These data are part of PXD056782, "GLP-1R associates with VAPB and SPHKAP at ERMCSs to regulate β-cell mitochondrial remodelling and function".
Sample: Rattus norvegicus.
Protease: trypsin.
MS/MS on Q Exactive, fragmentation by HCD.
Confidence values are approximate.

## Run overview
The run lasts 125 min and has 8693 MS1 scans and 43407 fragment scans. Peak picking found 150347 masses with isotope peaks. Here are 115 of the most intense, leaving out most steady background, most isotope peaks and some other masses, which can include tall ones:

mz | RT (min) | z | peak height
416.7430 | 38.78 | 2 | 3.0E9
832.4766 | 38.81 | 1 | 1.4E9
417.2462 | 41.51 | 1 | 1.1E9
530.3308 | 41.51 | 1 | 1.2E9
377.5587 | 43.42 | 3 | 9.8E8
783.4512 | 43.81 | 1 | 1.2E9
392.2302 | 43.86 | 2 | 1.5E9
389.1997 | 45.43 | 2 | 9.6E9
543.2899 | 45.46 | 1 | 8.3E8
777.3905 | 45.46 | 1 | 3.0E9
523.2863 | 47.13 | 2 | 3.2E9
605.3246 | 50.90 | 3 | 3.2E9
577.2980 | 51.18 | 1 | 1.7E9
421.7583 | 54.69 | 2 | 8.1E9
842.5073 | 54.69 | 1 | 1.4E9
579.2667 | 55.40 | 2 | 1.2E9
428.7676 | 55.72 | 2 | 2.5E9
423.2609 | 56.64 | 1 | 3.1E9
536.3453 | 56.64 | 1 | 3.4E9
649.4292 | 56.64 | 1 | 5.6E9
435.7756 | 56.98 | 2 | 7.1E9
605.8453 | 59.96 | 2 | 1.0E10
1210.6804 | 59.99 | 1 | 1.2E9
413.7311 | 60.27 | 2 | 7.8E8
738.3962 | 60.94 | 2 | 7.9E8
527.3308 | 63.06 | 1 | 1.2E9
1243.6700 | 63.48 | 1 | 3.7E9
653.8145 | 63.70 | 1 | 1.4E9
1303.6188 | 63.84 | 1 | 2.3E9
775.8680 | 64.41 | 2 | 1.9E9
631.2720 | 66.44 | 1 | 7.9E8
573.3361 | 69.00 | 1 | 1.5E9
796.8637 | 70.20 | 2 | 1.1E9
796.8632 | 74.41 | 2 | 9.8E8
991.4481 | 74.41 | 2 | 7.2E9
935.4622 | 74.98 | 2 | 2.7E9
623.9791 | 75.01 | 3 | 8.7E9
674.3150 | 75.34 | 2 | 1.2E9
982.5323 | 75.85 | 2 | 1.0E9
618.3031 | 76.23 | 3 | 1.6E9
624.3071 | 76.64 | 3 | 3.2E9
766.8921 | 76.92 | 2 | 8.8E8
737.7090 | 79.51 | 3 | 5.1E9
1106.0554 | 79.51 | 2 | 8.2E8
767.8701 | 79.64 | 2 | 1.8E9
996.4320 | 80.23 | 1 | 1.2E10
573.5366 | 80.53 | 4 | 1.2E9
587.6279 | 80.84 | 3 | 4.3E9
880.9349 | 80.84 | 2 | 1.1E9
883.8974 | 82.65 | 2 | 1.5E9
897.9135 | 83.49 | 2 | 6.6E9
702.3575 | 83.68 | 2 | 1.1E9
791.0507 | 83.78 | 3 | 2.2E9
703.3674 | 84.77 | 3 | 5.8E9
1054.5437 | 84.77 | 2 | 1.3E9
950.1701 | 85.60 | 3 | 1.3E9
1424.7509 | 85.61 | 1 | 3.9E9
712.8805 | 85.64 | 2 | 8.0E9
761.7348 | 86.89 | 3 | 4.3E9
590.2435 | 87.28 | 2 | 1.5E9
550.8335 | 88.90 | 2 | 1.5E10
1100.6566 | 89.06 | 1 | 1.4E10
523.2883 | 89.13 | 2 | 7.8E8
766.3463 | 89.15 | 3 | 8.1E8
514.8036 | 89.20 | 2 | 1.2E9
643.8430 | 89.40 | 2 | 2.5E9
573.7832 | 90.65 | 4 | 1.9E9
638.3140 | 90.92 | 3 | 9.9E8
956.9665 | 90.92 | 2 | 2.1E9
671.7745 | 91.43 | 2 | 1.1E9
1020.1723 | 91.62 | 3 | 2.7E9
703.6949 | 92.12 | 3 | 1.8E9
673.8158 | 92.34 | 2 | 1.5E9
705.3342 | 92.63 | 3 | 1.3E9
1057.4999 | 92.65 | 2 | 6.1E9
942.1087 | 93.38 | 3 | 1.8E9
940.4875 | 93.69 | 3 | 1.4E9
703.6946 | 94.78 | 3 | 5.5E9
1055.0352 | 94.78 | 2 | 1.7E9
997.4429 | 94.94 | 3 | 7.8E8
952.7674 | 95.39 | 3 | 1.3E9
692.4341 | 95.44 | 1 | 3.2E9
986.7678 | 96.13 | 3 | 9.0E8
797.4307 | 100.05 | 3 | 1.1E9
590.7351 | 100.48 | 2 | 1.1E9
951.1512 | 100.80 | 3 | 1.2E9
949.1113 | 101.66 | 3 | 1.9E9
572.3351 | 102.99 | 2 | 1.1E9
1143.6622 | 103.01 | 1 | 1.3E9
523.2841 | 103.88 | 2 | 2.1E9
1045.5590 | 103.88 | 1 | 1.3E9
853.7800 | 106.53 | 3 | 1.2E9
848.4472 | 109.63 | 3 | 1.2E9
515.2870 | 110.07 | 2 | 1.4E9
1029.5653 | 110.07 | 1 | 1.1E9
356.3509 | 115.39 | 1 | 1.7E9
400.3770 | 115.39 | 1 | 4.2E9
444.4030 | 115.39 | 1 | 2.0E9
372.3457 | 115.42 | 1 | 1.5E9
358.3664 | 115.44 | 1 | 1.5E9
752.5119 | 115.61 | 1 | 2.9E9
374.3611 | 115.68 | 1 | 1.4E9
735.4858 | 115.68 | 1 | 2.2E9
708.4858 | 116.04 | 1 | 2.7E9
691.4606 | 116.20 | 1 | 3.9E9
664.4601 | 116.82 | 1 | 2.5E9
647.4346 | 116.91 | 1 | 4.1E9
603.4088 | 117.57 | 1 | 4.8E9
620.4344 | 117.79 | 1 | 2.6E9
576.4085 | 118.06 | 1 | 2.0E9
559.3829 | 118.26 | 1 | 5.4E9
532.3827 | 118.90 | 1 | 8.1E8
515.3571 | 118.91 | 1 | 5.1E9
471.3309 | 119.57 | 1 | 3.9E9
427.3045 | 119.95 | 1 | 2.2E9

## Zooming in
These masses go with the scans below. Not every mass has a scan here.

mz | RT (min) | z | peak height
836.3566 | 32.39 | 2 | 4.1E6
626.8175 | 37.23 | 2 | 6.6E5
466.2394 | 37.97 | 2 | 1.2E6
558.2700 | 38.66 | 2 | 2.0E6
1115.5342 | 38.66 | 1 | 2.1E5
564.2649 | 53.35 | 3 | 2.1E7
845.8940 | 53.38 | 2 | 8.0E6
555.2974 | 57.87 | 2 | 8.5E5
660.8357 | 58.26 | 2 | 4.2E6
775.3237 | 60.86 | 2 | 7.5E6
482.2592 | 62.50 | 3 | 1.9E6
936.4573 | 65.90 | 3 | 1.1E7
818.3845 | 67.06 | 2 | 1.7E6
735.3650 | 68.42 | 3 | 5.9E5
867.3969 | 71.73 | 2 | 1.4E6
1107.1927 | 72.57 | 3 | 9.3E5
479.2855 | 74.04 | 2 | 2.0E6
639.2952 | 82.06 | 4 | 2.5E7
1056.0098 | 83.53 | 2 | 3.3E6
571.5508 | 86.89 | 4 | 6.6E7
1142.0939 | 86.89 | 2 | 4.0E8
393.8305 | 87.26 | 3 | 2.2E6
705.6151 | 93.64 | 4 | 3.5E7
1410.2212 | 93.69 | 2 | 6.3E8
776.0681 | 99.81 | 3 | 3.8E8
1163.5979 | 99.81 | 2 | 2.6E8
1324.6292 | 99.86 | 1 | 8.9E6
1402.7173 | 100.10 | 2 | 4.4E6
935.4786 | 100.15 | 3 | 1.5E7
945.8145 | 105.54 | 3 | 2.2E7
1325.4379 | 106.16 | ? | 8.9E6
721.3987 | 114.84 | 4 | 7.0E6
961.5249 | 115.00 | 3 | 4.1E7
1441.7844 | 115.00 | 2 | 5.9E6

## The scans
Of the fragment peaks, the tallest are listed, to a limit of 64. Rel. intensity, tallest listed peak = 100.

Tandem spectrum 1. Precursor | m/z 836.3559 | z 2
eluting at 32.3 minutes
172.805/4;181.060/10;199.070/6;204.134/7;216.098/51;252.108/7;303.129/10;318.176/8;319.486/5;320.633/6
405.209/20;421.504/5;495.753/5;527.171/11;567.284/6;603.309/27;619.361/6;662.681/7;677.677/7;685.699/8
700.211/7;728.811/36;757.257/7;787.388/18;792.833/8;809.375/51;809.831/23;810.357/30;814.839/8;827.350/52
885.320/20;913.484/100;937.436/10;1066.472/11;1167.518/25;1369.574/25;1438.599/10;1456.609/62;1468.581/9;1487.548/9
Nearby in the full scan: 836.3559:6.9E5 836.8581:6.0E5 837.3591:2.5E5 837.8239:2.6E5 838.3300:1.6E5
Top candidate: unknown

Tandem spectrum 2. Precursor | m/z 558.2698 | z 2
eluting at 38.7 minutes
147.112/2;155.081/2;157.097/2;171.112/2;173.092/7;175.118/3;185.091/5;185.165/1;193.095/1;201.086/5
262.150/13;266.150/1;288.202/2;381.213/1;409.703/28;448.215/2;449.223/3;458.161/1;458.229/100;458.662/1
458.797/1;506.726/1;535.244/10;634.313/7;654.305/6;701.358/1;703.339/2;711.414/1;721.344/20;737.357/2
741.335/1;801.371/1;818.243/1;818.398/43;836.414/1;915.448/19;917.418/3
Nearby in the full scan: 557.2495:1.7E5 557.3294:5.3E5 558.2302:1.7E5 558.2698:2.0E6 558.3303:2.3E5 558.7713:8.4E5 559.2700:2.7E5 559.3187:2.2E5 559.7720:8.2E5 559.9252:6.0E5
Top candidate: AEPPSVSGESR, 99%
Fragment annotation: int. PS-28 157.097 | a2 173.092 | y1 175.118 | int. PS 185.091 | b2 201.086 | y2 262.150 | int. PPSV 381.213 | y8(2+) 409.703 | y4 448.215 | y9-18(2+) 449.223 | y9(2+) 458.229 | y5 535.244 | y6 634.313 | y7-18 703.339 | y7 721.344 | y8-17 801.371 | y8 818.398 | y9 915.448

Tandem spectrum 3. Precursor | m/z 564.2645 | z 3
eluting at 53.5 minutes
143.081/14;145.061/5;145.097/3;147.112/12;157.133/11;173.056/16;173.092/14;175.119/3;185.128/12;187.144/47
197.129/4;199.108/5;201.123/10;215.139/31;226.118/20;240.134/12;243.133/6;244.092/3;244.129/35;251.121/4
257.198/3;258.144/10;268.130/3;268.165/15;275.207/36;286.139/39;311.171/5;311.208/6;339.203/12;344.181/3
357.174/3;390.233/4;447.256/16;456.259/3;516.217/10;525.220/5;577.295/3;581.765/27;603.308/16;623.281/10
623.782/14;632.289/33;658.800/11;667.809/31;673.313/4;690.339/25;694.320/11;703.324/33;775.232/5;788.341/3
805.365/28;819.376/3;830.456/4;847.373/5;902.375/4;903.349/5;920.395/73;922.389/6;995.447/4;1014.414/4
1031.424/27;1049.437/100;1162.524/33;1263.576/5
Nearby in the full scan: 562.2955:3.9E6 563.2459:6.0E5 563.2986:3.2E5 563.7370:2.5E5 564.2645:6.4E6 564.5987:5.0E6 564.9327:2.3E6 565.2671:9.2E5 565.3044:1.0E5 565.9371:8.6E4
Top candidate: GDIAATLEDDNEGDKK, 99%
Fragment annotation: int. AA 143.081 | a2 145.061 | int. AT-28 145.097 | y1 147.112 | int. IA-28 157.133 | b2 173.056 | int. AT 173.092 | int. IA 185.128 | int. TL-28 187.144 | int. TL-18 197.129 | int. TL 215.139 | int. LE 243.133 | int. NE 244.092 | int. DK 244.129 | y2-18 257.198 | a3 258.144 | b3-18 268.130 | y2 275.207 | b3 286.139 | int. TLE 344.181 | b4 357.174 | y3 390.233 | y4 447.256 | y9-18(2+) 516.217 | y9(2+) 525.220 | y10(2+) 581.765 | y11-18(2+) 623.281 | y11-17(2+) 623.782 | y11(2+) 632.289 | y12-18(2+) 658.800 | y12(2+) 667.809 | y6-17 673.313 | y6 690.339 | y13-18(2+) 694.320 | y13(2+) 703.324 | y7-17 788.341 | y7 805.365 | y8-18 902.375 | y8 920.395 | y9-18 1031.424 | y9 1049.437 | y10 1162.524 | y11 1263.576

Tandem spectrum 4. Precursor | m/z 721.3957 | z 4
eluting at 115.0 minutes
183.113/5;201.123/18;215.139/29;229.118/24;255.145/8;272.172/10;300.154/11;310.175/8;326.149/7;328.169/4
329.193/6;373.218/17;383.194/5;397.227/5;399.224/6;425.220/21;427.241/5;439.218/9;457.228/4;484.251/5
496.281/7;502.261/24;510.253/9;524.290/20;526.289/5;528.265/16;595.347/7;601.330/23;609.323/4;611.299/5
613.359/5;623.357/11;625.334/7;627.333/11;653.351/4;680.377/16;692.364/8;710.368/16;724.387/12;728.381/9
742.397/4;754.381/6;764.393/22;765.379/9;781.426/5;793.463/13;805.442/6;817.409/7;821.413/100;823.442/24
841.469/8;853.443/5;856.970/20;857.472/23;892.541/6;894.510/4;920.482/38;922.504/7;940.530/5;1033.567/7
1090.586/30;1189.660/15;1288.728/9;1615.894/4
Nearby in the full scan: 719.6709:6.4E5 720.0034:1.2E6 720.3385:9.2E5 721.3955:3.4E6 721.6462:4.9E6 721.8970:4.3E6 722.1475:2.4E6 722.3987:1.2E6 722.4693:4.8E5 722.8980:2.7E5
Top candidate: EVVEAVTIVETPPMVVVGIVGYVETPR, 99%
Fragment annotation: a2 201.123 | int. TI 215.139 | b2 229.118 | y2-17 255.145 | y2 272.172 | int. VEA 300.154 | b3-18 310.175 | int. PMV 328.169 | y3 373.218 | int. VVEA 399.224 | int. PPMV 425.220 | b4-18 439.218 | b4 457.228 | y4-18 484.251 | y4 502.261 | b5-18 510.253 | int. PPMVV 524.290 | b5 528.265 | y5 601.330 | b6-18 609.323 | int. PPMVVV 623.357 | b6 627.333 | b7-18 710.368 | b7 728.381 | y6 764.393 | y7 821.413 | b8 841.469 | y16(2+) 856.970 | y16(2+) iso1 857.472 | y8 920.482 | b9 940.530 | y9 1033.567 | y10 1090.586 | y11 1189.660 | y12 1288.728 | y15 1615.894

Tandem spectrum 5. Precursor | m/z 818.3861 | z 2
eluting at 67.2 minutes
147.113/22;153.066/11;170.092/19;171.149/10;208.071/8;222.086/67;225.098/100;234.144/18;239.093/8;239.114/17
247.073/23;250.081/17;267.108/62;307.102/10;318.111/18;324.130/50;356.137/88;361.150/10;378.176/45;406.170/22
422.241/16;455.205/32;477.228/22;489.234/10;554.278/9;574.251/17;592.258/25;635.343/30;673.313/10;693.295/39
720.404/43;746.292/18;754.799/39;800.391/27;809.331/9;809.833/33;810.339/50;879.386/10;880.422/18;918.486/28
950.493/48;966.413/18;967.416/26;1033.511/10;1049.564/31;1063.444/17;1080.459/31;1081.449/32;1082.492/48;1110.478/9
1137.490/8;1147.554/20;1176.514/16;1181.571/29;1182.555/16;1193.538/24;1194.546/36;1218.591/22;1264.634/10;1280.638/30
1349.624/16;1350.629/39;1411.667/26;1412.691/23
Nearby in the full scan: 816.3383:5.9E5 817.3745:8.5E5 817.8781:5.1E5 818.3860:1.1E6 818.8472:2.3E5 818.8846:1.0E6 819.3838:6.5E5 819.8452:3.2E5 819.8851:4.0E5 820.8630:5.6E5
Top candidate: SHMVVSDTLEDFQK, 90%
Fragment annotation: y1 147.113 | b2 225.098 | b3 356.137 | y3 422.241 | b4 455.205 | y8-18(2+) 489.234 | b5 554.278 | y9 1082.492 | y10 1181.571 | y11 1280.638 | y12 1411.667
Likely interfering peptide: MDATANDVPSPYEVK (2+, m/z 818.88): b2 247.073 | b3 318.111 | y5 635.343 | y8 918.486 | y10 1147.554 | y11 1218.591

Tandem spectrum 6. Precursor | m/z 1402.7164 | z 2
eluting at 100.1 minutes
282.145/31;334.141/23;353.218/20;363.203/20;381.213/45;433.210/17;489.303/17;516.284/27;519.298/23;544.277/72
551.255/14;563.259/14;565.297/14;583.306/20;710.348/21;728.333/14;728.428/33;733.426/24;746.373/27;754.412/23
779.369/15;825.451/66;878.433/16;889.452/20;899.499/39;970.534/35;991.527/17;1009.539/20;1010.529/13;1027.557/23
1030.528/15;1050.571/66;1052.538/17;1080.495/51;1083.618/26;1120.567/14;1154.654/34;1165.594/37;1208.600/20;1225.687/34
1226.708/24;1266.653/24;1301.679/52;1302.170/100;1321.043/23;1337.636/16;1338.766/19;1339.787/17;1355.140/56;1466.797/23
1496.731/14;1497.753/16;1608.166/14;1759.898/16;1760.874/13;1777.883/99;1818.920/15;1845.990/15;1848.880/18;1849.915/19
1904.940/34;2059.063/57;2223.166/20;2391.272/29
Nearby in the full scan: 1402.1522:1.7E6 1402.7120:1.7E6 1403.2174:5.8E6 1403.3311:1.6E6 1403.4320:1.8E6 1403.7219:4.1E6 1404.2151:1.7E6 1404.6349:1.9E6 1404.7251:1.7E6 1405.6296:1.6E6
Top candidate: TTPPSVYPLAPGSAAQTN(+0.98)SMVTLGCLVK, 90%
Fragment annotation: b3-18 282.145 | int. PPSV 381.213 | y5 519.298 | int. PPSVY 544.277 | b6-18 565.297 | b6 583.306 | y7 733.426 | b7 746.373 | y18(2+) 889.452 | b10-18 1009.539 | b10 1027.557 | y10 1050.571 | y11 1165.594 | y12 1266.653 | y26(2+) 1301.679 | y26(2+) iso1 1302.170 | y18-18 1759.898 | y18-17 1760.874 | y18 1777.883 | y21 2059.063

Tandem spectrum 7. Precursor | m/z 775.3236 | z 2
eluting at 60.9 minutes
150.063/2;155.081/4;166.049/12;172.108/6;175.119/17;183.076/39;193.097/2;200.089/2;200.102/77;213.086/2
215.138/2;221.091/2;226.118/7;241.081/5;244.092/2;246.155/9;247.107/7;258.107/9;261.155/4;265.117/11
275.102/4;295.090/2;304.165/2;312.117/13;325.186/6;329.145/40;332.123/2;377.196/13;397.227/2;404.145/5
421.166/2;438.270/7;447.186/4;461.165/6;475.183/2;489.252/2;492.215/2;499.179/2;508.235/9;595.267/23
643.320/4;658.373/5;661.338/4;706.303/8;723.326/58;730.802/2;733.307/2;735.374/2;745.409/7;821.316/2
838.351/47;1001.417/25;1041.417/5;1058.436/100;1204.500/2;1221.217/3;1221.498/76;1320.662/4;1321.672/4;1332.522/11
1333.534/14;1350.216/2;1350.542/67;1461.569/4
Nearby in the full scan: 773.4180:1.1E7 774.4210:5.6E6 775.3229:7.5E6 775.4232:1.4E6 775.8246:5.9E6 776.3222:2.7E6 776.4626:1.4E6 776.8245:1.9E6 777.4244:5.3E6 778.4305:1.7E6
Top candidate: AQEYGYDQSMMAR, 99%
Fragment annotation: a2 172.108 | y1 175.119 | b2-17 183.076 | int. YG-28 193.097 | b2 200.102 | int. YG 221.091 | int. DQ 244.092 | y2 246.155 | int. QE 258.107 | b3-17 312.117 | b3 329.145 | y3 377.196 | b4-17 475.183 | int. YGYD 499.179 | y4 508.235 | y5 595.267 | y6-17 706.303 | y6 723.326 | y12-18(2+) 730.802 | y7 838.351 | y8 1001.417 | y9-17 1041.417 | y9 1058.436 | y10 1221.498 | y11-18 1332.522 | y11-18 iso1 1333.534 | y11 1350.542 | y12-17 1461.569

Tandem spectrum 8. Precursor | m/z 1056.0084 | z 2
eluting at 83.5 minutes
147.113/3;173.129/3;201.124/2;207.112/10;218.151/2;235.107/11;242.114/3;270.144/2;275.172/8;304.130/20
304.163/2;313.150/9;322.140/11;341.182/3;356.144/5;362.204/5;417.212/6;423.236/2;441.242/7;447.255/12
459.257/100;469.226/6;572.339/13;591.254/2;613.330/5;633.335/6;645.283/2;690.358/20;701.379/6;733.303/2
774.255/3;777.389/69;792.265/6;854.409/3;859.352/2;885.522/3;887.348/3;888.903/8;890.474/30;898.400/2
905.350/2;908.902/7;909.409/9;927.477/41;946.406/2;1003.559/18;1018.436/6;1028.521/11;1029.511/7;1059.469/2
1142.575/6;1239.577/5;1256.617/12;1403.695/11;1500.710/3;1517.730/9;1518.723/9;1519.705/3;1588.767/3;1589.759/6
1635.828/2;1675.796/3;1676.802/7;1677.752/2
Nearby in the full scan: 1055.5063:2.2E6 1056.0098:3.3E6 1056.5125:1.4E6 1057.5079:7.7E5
Top candidate: SFSLSANFNNTPEEIPSGAK at M+1, 99%
Fragment annotation: y1 147.113 | y2-17 201.124 | a2 207.112 | y2 218.151 | b2 235.107 | int. PSG 242.114 | y3 275.172 | b3-18 304.130 | int. NTP 313.150 | b3 322.140 | int. PEE 356.144 | y4 362.204 | b4-18 417.212 | y5-18 441.242 | y5 459.257 | int. PEEI 469.226 | y6 572.339 | y7 701.379 | b8 854.409 | y9 927.477 | y10 1028.521 | y11 1142.575 | y12-17 1239.577 | y12 1256.617 | y13 1403.695 | y14-17 1500.710 | y14 1517.730 | y14 iso1 1518.723 | y15 1588.767 | y15 iso1 1589.759 | y16 1675.796 | y16 iso1 1676.802

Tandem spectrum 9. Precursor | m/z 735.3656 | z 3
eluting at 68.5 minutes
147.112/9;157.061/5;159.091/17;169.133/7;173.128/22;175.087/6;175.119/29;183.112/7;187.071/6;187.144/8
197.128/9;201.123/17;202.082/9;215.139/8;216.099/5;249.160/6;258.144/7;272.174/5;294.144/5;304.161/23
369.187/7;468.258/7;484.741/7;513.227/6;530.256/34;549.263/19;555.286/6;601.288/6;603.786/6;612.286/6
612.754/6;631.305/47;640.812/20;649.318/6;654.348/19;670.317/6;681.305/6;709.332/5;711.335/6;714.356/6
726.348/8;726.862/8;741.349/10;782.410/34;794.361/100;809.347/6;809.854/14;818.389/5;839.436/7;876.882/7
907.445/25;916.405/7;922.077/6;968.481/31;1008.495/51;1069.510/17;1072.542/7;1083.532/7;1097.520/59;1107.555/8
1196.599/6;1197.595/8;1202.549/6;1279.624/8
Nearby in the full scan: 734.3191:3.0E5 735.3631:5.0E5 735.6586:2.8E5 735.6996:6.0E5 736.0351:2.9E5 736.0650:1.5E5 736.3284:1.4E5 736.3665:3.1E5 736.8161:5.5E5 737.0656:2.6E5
Top candidate: RPDVSVQGEEVTLYTPEER, 99%
Fragment annotation: int. VT-28 173.128 | y1 175.119 | int. VT-18 183.112 | int. GE 187.071 | int. TL-28 187.144 | int. TL-18 197.128 | int. VT 201.123 | int. TL 215.139 | y2 304.161 | b3 369.187 | b4 468.258 | b9(2+) 484.741 | y4-17 513.227 | y4 530.256 | b10(2+) 549.263 | b5 555.286 | y5 631.305 | b12-17(2+) 640.812 | b12(2+) 649.318 | b6 654.348 | b7 782.410 | y6 794.361 | b8 839.436 | y7 907.445 | b9 968.481 | y8 1008.495 | b10 1097.520 | y9 1107.555 | b11 1196.599 | b11 iso1 1197.595 | b12-18 1279.624

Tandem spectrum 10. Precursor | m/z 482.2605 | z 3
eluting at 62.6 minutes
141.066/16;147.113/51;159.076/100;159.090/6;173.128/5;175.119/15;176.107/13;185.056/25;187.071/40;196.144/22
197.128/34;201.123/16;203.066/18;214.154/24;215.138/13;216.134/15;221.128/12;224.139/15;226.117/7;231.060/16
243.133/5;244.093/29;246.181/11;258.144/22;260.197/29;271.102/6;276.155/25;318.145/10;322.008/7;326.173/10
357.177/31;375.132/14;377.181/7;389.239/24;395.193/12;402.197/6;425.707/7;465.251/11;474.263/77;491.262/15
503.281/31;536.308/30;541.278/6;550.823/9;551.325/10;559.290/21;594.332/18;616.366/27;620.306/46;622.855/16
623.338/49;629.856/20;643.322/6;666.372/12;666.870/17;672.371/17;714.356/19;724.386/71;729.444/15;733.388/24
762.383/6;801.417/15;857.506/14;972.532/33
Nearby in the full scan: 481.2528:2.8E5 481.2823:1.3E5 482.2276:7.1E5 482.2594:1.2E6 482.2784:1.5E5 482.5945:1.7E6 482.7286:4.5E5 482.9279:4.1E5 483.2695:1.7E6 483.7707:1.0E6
Top candidate: DAASKDQLINELK, 99%
Fragment annotation: y1 147.113 | a2 159.076 | b2 187.071 | y2 260.197 | int. DQL 357.177 | y3 389.239 | int. ASKD 402.197 | y4 503.281 | y9(2+) 550.823 | y9(2+) iso1 551.325 | y10(2+) 594.332 | y5 616.366 | y11(2+) 629.856 | y6 729.444 | y7 857.506 | y8 972.532

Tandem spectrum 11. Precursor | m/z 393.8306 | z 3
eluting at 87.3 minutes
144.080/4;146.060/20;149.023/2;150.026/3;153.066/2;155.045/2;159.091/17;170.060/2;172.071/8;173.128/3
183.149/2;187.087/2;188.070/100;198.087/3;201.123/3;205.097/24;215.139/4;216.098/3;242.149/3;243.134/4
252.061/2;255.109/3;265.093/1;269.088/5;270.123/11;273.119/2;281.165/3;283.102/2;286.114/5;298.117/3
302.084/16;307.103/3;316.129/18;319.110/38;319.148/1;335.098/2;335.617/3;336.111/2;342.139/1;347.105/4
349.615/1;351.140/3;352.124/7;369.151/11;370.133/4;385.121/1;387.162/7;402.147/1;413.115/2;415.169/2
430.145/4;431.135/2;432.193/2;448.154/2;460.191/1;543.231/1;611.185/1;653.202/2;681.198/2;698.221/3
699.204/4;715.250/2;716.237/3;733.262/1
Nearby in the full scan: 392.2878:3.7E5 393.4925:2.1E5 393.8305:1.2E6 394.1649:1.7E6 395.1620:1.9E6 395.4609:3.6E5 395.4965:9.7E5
Top candidate: none found

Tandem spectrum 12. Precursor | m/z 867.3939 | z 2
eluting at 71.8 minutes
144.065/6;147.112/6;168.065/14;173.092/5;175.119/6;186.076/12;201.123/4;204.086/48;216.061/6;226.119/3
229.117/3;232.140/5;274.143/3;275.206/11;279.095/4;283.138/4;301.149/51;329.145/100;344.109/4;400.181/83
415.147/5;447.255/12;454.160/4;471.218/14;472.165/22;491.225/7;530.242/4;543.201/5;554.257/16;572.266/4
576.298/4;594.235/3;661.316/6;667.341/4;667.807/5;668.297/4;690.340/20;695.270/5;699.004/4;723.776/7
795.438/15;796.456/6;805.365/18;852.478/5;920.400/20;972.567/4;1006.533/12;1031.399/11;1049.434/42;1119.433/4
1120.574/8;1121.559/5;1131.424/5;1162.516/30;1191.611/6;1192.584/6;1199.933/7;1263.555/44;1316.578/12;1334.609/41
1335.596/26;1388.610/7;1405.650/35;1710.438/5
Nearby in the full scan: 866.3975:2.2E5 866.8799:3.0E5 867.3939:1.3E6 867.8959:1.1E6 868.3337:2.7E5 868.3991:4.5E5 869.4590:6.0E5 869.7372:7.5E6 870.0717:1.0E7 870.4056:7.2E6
Compared with scan 3, the neutral mass is about 43.00 Da heavier. Recurring here: scan 3's y4, y6, y7, y8, y9, y10, y11 and y12(2+). Moved by the same mass: scan 3's b2 to 216.061, b3 to 329.145, b4 to 400.181.
Top candidate: (+43.01)-GDIAATLEDDNEGDKK, 90%
Fragment annotation: y1 147.112 | int. AT 173.092 | int. DI-28 201.123 | b2 216.061 | int. DI 229.117 | y2 275.206 | a3 301.149 | b3 329.145 | b4 400.181 | y4 447.255 | b5 471.218 | b6-18 554.257 | b6 572.266 | y5 576.298 | b7-18 667.341 | y12(2+) 667.807 | y6 690.340 | y7 805.365 | y8 920.400 | y9 1049.434 | y10 1162.516 | y11 1263.555 | y12 1334.609 | y13-17 1388.610 | y13 1405.650

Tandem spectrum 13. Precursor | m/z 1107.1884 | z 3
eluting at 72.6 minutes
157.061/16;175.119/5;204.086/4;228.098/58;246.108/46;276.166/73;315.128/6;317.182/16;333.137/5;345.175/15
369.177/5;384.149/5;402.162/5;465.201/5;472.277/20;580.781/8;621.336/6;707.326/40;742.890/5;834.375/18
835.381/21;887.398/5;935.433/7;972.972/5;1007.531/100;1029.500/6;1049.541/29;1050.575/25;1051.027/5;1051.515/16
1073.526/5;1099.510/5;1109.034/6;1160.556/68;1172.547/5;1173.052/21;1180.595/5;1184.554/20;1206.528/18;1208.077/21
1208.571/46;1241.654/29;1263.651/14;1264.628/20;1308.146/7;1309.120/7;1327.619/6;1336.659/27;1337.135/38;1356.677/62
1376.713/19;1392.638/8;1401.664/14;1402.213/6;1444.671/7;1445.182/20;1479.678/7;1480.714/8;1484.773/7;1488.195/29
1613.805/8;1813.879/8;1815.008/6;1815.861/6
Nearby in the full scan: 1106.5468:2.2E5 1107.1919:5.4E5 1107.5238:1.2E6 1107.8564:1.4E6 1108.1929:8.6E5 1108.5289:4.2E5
Top candidate: SSAVSSEGSLAENGVMAEEKPVPQLN(+0.98)GSTADTR, 95%
Fragment annotation: b2-18 157.061 | y1 175.119 | b3-18 228.098 | b3 246.108 | y2 276.166 | int. AEN 315.128 | a4 317.182 | b4 345.175 | y11(2+) 580.781 | y7 707.326 | y14(2+) 742.890 | b10-18 887.398 | y9 935.433 | y18(2+) 972.972 | y20(2+) 1051.027 | y21-17(2+) 1099.510 | y11 1160.556 | y22(2+) 1172.547 | b24-17(2+) 1184.554 | y23(2+) 1208.077 | y23(2+) iso1 1208.571 | y24(2+) 1264.628 | y25(2+) 1308.146 | y26-18(2+) 1327.619 | y26(2+) 1336.659 | y13 1356.677 | y27-17(2+) 1392.638 | y28(2+) 1444.671 | y28(2+) iso1 1445.182 | y29-17(2+) 1479.678 | y14 1484.773 | y29(2+) 1488.195 | y15 1613.805 | y17 1813.879

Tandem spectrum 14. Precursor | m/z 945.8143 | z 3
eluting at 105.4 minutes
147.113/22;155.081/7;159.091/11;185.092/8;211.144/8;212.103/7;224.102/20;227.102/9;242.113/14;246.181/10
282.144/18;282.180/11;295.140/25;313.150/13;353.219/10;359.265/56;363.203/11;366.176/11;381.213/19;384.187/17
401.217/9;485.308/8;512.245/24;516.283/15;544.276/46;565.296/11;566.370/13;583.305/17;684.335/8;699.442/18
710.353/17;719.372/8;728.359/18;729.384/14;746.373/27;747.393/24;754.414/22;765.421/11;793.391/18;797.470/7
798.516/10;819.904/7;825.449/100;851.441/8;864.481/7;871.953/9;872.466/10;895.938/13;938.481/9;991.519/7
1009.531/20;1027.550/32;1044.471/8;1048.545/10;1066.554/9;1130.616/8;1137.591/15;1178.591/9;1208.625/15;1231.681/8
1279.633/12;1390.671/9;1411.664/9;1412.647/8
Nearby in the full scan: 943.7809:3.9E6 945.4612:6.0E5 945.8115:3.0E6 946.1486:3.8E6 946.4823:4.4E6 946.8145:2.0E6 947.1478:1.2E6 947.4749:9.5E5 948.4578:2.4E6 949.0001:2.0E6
Top candidate: TTPPSVYPLAPGSAAQTNSMVTLGC(+31.99)LVK, 35% or something else, 65%
Fragment annotation: y1 147.113 | b2-18 185.092 | int. PGS-18 224.102 | int. PGS 242.113 | y2 246.181 | b3-18 282.144 | int. PLA 282.180 | int. APGS 313.150 | y3 359.265 | int. PPSV 381.213 | int. PGSAA 384.187 | int. PGSAAQ 512.245 | int. PPSVY 544.276 | b6-18 565.296 | b6 583.305 | b7-18 728.359 | b7 746.373 | y7-18 747.393 | y7 765.421 | y8 864.481 | y18-18(2+) 895.938 | b9-18 938.481 | b10-18 1009.531 | b10 1027.550 | y11-18 1178.591 | y12-18 1279.633

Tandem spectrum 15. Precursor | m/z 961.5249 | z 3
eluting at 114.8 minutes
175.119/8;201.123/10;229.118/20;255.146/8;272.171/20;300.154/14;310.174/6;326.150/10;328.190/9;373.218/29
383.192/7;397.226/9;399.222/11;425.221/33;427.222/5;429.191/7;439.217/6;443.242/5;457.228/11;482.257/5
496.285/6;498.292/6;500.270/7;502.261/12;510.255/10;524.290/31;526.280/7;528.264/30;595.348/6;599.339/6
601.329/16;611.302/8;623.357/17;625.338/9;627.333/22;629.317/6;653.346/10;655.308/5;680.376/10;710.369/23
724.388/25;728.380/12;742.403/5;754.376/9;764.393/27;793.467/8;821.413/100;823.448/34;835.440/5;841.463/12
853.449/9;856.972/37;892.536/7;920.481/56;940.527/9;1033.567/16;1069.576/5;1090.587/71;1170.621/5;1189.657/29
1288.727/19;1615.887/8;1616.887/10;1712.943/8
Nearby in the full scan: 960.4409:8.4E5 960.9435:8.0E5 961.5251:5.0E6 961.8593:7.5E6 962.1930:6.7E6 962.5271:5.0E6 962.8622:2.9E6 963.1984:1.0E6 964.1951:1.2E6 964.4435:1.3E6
Same neutral mass as scan 4, in a different charge state and at about the same time. Recurring here: scan 4's y7, y8, y9, y10, y11, y12, y15 and y16(2+).
Top candidate: EVVEAVTIVETPPMVVVGIVGYVETPR, 99%
Fragment annotation: y1 175.119 | a2 201.123 | b2 229.118 | y2-17 255.146 | y2 272.171 | int. VEA 300.154 | b3-18 310.174 | int. PPM 326.150 | y3 373.218 | int. VVEA 399.222 | int. PPMV 425.221 | b4-18 439.217 | b4 457.228 | a5 500.270 | y4 502.261 | b5-18 510.255 | int. PPMVV 524.290 | b5 528.264 | a6 599.339 | y5 601.329 | int. PPMVVV 623.357 | b6 627.333 | b7-18 710.369 | b7 728.380 | y6 764.393 | y7 821.413 | b8-18 823.448 | b8 841.463 | y16(2+) 856.972 | y8 920.481 | b9 940.527 | y9 1033.567 | b10 1069.576 | y10 1090.587 | b11 1170.621 | y11 1189.657 | y12 1288.727 | y15 1615.887 | y15 iso1 1616.887 | y16 1712.943

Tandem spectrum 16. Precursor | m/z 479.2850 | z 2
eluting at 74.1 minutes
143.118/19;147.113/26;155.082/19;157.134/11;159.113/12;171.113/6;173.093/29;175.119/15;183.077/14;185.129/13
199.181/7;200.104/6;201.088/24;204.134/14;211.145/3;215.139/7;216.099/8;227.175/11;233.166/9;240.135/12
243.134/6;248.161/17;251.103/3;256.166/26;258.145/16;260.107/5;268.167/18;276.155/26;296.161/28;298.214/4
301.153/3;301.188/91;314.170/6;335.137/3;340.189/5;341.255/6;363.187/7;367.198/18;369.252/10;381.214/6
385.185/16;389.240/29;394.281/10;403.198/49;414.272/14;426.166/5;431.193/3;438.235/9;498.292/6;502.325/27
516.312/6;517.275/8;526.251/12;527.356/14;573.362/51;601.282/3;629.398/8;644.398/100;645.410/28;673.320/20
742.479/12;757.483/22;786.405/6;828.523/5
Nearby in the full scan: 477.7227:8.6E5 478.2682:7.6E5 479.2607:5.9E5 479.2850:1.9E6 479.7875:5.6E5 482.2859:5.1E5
Top candidate: EAIAALLEK, 99%
Fragment annotation: y1 147.113 | int. AI-28 157.134 | a2 173.093 | b2-18 183.077 | int. AI 185.129 | int. LL-28 199.181 | b2 201.088 | int. LE-28 215.139 | int. LL 227.175 | int. LE 243.134 | int. AIA 256.166 | y2-18 258.145 | y2 276.155 | b3-18 296.161 | int. ALL 298.214 | b3 314.170 | b4-18 367.198 | int. IAAL 369.252 | y3 389.240 | b5-18 438.235 | y4 502.325 | y5 573.362 | y6 644.398 | y7 757.483 | y8 828.523

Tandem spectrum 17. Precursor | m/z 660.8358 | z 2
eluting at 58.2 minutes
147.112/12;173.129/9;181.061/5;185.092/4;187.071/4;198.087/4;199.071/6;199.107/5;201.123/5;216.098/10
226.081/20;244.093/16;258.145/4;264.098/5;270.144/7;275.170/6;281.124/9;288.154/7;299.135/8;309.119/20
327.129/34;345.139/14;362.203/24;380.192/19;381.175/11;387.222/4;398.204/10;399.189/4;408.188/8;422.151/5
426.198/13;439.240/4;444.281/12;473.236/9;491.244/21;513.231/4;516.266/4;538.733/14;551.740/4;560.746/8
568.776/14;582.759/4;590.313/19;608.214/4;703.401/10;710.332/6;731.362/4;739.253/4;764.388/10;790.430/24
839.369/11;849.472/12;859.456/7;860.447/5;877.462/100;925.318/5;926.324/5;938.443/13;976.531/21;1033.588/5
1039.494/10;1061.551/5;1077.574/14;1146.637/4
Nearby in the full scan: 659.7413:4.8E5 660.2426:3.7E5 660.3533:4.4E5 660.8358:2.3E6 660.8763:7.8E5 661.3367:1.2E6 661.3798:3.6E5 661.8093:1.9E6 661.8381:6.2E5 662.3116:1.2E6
Top candidate: ENTVSSLVESQK, 99%
Fragment annotation: y1 147.112 | int. TV-28 173.129 | int. TV 201.123 | a2 216.098 | b2-18 226.081 | b2 244.093 | y2-17 258.145 | int. TVS-18 270.144 | y2 275.170 | int. TVS 288.154 | b3-18 327.129 | b3 345.139 | y3 362.203 | int. VSSL 387.222 | b4-18 426.198 | y8(2+) 439.240 | y4-18 473.236 | y4 491.244 | b5-18 513.231 | y5 590.313 | y6 703.401 | b7 731.362 | y7 790.430 | y8-18 859.456 | y8-17 860.447 | y8 877.462 | y9 976.531 | y10 1077.574

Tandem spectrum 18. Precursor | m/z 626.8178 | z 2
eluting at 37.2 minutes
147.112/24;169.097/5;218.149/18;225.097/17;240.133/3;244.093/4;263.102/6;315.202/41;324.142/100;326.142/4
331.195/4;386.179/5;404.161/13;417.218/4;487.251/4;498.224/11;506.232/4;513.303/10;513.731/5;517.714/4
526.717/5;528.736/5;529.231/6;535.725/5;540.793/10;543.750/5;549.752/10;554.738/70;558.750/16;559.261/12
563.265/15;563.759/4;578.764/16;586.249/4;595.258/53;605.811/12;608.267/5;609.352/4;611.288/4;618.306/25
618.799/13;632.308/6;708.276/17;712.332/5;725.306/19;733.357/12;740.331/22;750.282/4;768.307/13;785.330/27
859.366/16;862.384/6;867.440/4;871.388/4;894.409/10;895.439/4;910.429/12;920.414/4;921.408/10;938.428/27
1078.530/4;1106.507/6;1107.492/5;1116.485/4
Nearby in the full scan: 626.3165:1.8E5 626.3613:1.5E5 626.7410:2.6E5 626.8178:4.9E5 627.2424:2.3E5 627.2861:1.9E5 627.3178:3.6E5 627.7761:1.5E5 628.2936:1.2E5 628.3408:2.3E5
Top candidate: (+43.01)-EGRPQEPTPAK, 65% or something else, 35%
Fragment annotation: y1 147.112 | y2 218.149 | y3 315.202 | b3 386.179 | y5 513.303 | y10(2+) 540.793 | b5 611.288 | precursor-17(2+) 618.306 | a6 712.332 | b6 740.331 | b8-18 920.414 | b8-17 921.408 | b8 938.428 | a10 1078.530 | b10 1106.507

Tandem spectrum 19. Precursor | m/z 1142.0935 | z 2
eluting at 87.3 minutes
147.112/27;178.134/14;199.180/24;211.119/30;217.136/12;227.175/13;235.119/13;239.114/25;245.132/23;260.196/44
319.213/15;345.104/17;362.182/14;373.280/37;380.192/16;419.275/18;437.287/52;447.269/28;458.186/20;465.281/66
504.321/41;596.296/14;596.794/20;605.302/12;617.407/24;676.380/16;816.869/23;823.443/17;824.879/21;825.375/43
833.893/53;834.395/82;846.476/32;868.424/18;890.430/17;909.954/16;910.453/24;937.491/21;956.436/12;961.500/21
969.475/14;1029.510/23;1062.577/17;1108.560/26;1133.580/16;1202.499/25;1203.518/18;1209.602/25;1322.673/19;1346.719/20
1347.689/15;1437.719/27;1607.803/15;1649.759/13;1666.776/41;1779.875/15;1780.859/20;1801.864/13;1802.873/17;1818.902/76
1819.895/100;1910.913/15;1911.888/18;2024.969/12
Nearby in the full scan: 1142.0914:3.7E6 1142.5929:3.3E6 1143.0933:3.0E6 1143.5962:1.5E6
Top candidate: IITHPNFNGNTLDNDIMLIK, 99%
Fragment annotation: y1 147.112 | a2 199.180 | int. TH-28 211.119 | int. IM-28 217.136 | b2 227.175 | int. HP 235.119 | int. TH 239.114 | int. IM 245.132 | y2 260.196 | int. DND 345.104 | y3 373.280 | a4 437.287 | b4-18 447.269 | int. LDND 458.186 | b4 465.281 | y4 504.321 | b11-18(2+) 596.296 | b11-17(2+) 596.794 | b11(2+) 605.302 | y5 617.407 | b6 676.380 | b7 823.443 | b15-18(2+) 824.879 | b15-17(2+) 825.375 | b15(2+) 833.893 | b15(2+) iso1 834.395 | y7 846.476 | b16(2+) 890.430 | y16(2+) 909.954 | y16(2+) iso1 910.453 | b8 937.491 | y8 961.500 | y17-18(2+) 969.475 | b10 1108.560 | precursor-17(2+) 1133.580 | b11 1209.602 | b12 1322.673 | b13 1437.719 | y14 1607.803 | b15-17 1649.759 | b15 1666.776 | b16 1779.875 | y16-17 1801.864 | y16-17 iso1 1802.873 | y16 1818.902 | y16 iso1 1819.895 | b17 1910.913

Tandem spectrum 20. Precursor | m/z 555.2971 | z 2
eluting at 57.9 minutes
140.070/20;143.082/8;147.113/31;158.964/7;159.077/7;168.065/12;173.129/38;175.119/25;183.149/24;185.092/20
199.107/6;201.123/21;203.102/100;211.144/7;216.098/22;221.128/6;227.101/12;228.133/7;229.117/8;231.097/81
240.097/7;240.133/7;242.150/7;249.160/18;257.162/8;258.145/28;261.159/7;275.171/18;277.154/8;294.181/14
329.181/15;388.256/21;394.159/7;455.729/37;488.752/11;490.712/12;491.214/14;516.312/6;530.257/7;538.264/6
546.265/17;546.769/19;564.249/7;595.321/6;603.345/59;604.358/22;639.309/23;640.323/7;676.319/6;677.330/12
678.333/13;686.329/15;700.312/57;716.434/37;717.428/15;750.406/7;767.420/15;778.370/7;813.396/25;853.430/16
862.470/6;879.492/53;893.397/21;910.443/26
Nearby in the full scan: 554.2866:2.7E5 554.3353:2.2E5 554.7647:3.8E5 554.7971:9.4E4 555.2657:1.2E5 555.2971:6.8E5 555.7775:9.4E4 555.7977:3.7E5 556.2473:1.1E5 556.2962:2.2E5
Top candidate: TEYLSQLQK, 99%
Fragment annotation: y1 147.113 | a2 203.102 | b2 231.097 | y2-18 257.162 | y2-17 258.145 | y2 275.171 | int. LSQ 329.181 | y3 388.256 | b3 394.159 | y4 516.312 | y5 603.345 | y6 716.434 | y7-17 862.470 | y7 879.492

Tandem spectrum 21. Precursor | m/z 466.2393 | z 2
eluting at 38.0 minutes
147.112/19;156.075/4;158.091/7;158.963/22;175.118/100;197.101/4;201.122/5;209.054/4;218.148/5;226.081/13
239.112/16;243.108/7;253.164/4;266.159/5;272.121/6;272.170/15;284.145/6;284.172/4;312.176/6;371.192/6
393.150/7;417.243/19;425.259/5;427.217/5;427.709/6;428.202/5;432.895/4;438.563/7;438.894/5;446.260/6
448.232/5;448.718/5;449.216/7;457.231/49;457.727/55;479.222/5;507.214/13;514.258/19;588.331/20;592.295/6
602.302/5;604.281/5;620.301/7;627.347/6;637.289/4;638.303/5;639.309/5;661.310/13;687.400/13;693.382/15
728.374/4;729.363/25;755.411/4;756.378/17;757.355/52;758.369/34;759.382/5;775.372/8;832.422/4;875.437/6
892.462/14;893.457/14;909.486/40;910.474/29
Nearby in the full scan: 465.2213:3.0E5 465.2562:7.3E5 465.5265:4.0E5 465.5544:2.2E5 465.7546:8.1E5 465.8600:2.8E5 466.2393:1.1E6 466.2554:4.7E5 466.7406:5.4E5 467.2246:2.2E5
Top candidate: QNLEIHR plus a sodium ion in place of a proton (+21.982 Da), site not determined, 90%
Fragment annotation: y1-17 158.091 | y1 175.118 | b2-17 226.081 | b2 243.108 | y2 312.176 | y3 425.259 | precursor-18(2+) 457.231 | precursor-17(2+) 457.727 | a4 479.222 | b4 507.214 | b5 620.301 | a6 729.363 | b6 757.355

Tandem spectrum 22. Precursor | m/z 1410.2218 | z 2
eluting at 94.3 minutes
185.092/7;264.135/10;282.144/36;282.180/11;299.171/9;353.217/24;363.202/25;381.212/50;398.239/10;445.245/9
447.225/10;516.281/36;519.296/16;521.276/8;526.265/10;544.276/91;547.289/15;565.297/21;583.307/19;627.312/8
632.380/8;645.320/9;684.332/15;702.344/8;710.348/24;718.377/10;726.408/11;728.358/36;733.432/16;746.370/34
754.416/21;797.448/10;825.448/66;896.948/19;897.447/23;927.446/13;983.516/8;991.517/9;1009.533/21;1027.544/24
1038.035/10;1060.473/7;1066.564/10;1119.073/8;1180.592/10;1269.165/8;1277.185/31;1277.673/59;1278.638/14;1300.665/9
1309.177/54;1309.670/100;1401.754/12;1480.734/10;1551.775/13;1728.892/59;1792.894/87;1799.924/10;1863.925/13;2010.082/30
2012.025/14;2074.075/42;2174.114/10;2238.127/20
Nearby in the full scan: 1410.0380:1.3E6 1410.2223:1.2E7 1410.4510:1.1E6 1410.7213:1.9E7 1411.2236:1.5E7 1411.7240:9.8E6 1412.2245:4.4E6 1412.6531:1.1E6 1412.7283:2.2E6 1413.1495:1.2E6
Compared with scan 6, this peptide measures about 15.01 Da heavier. Recurring here: scan 6's b6, b7, b10, y5 and y7. Moved by the same mass, divided by the ion's charge: scan 6's y11 to 1180.592, y18 to 1792.894, y18(2+) to 896.948, y21 to 2074.075, y26(2+) to 1309.177.
Top candidate: TTPPSVYPLAPGSAAQTNSM(+15.99)VTLGCLVK, 90%
Fragment annotation: b2-18 185.092 | b3-18 282.144 | int. PLA 282.180 | int. PPSV 381.212 | y4-17 445.245 | int. PSVY 447.225 | y5 519.296 | int. PPSVY 544.276 | b6-18 565.297 | b6 583.307 | y6 632.380 | a7 718.377 | b7-18 728.358 | y7 733.432 | b7 746.370 | y18(2+) 896.948 | y18(2+) iso1 897.447 | b10-18 1009.533 | b10 1027.544 | y10 1066.564 | y22(2+) 1119.073 | y11 1180.592 | y26-17(2+) 1300.665 | y26(2+) 1309.177 | y26(2+) iso1 1309.670 | y14 1480.734 | y15 1551.775 | y18-64 1728.892 | y18 1792.894 | y19-64 1799.924 | y19 1863.925 | y21 2074.075

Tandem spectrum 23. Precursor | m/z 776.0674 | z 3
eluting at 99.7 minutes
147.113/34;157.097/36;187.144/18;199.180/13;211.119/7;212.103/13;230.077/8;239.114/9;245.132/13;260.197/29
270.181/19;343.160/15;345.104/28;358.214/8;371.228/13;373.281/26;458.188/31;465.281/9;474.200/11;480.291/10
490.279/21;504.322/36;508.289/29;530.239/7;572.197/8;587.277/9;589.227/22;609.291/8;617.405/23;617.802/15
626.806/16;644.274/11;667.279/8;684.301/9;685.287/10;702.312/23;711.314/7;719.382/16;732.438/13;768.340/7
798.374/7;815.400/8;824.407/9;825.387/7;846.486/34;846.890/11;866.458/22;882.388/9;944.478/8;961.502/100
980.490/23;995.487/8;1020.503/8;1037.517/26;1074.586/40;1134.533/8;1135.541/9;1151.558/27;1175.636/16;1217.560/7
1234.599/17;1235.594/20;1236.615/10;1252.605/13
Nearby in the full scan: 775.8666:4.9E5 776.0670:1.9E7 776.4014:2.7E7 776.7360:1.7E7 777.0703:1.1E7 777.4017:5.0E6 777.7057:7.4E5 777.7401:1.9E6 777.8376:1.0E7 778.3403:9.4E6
Relative to scan 19, this peptide measures about 43.01 Da heavier. Recurring here: that scan's y1, y2, y3, y4, y5 and y8. Moved by the same mass: that scan's b2 to 270.181, b4 to 508.289, b6 to 719.382, b7 to 866.458, b8 to 980.490.
Top candidate: (+43.01)-IITHPNFNGNTLDNDIMLIK, 90%
Fragment annotation: y1 147.113 | b1 157.097 | y3(2+) 187.144 | int. TH-28 211.119 | int. PN 212.103 | int. DN 230.077 | int. TH 239.114 | int. IM 245.132 | y2 260.197 | b2 270.181 | int. LDN 343.160 | int. DND 345.104 | int. IML 358.214 | b3 371.228 | y3 373.281 | int. LDND 458.188 | int. NDIM 474.200 | a4 480.291 | b4-18 490.279 | y4 504.322 | b4 508.289 | int. PNFNG 530.239 | y5 617.405 | b11-18(2+) 617.802 | b11(2+) 626.806 | int. PNFNGN 644.274 | b6 719.382 | y6 732.438 | b15-17(2+) 846.890 | b7 866.458 | y8-17 944.478 | y8 961.502 | b8 980.490 | b9 1037.517 | y9 1074.586 | b10-17 1134.533 | b10-17 iso1 1135.541 | b10 1151.558 | y10 1175.636 | b11-18 1234.599 | b11-18 iso1 1235.594 | b11 1252.605

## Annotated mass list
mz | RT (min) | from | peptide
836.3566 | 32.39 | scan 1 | not assigned
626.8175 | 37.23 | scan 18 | (+43.01)-EGRPQEPTPAK (uncertain)
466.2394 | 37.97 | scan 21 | QNLEIHR with a sodium ion in place of a proton (+21.982 Da); the site is not settled
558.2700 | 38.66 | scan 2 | AEPPSVSGESR
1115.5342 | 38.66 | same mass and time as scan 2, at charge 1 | AEPPSVSGESR
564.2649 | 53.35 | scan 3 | GDIAATLEDDNEGDKK
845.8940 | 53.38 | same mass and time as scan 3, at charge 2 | GDIAATLEDDNEGDKK
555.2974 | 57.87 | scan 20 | TEYLSQLQK
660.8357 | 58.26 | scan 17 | ENTVSSLVESQK
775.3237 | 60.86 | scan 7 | AQEYGYDQSMMAR
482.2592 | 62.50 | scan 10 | DAASKDQLINELK
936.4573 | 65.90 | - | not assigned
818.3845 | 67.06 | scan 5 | SHMVVSDTLEDFQK
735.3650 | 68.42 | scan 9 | RPDVSVQGEEVTLYTPEER
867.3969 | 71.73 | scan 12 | (+43.01)-GDIAATLEDDNEGDKK
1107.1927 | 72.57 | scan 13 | SSAVSSEGSLAENGVMAEEKPVPQLN(+0.98)GSTADTR
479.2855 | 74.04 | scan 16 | EAIAALLEK
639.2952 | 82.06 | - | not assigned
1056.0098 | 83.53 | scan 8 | SFSLSANFNNTPEEIPSGAK at M+1
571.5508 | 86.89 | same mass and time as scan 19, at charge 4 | IITHPNFNGNTLDNDIMLIK
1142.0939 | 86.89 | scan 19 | IITHPNFNGNTLDNDIMLIK
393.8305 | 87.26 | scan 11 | not assigned
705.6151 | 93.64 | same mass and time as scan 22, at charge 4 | TTPPSVYPLAPGSAAQTNSM(+15.99)VTLGCLVK
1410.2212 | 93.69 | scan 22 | TTPPSVYPLAPGSAAQTNSM(+15.99)VTLGCLVK
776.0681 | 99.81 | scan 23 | (+43.01)-IITHPNFNGNTLDNDIMLIK
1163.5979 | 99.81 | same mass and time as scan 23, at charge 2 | (+43.01)-IITHPNFNGNTLDNDIMLIK
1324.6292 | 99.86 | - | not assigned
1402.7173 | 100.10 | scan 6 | TTPPSVYPLAPGSAAQTN(+0.98)SMVTLGCLVK
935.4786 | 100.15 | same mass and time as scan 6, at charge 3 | TTPPSVYPLAPGSAAQTN(+0.98)SMVTLGCLVK
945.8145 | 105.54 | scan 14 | TTPPSVYPLAPGSAAQTNSMVTLGC(+31.99)LVK (only a guess)
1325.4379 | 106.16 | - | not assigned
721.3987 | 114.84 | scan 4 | EVVEAVTIVETPPMVVVGIVGYVETPR
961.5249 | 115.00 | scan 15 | EVVEAVTIVETPPMVVVGIVGYVETPR
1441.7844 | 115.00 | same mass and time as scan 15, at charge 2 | EVVEAVTIVETPPMVVVGIVGYVETPR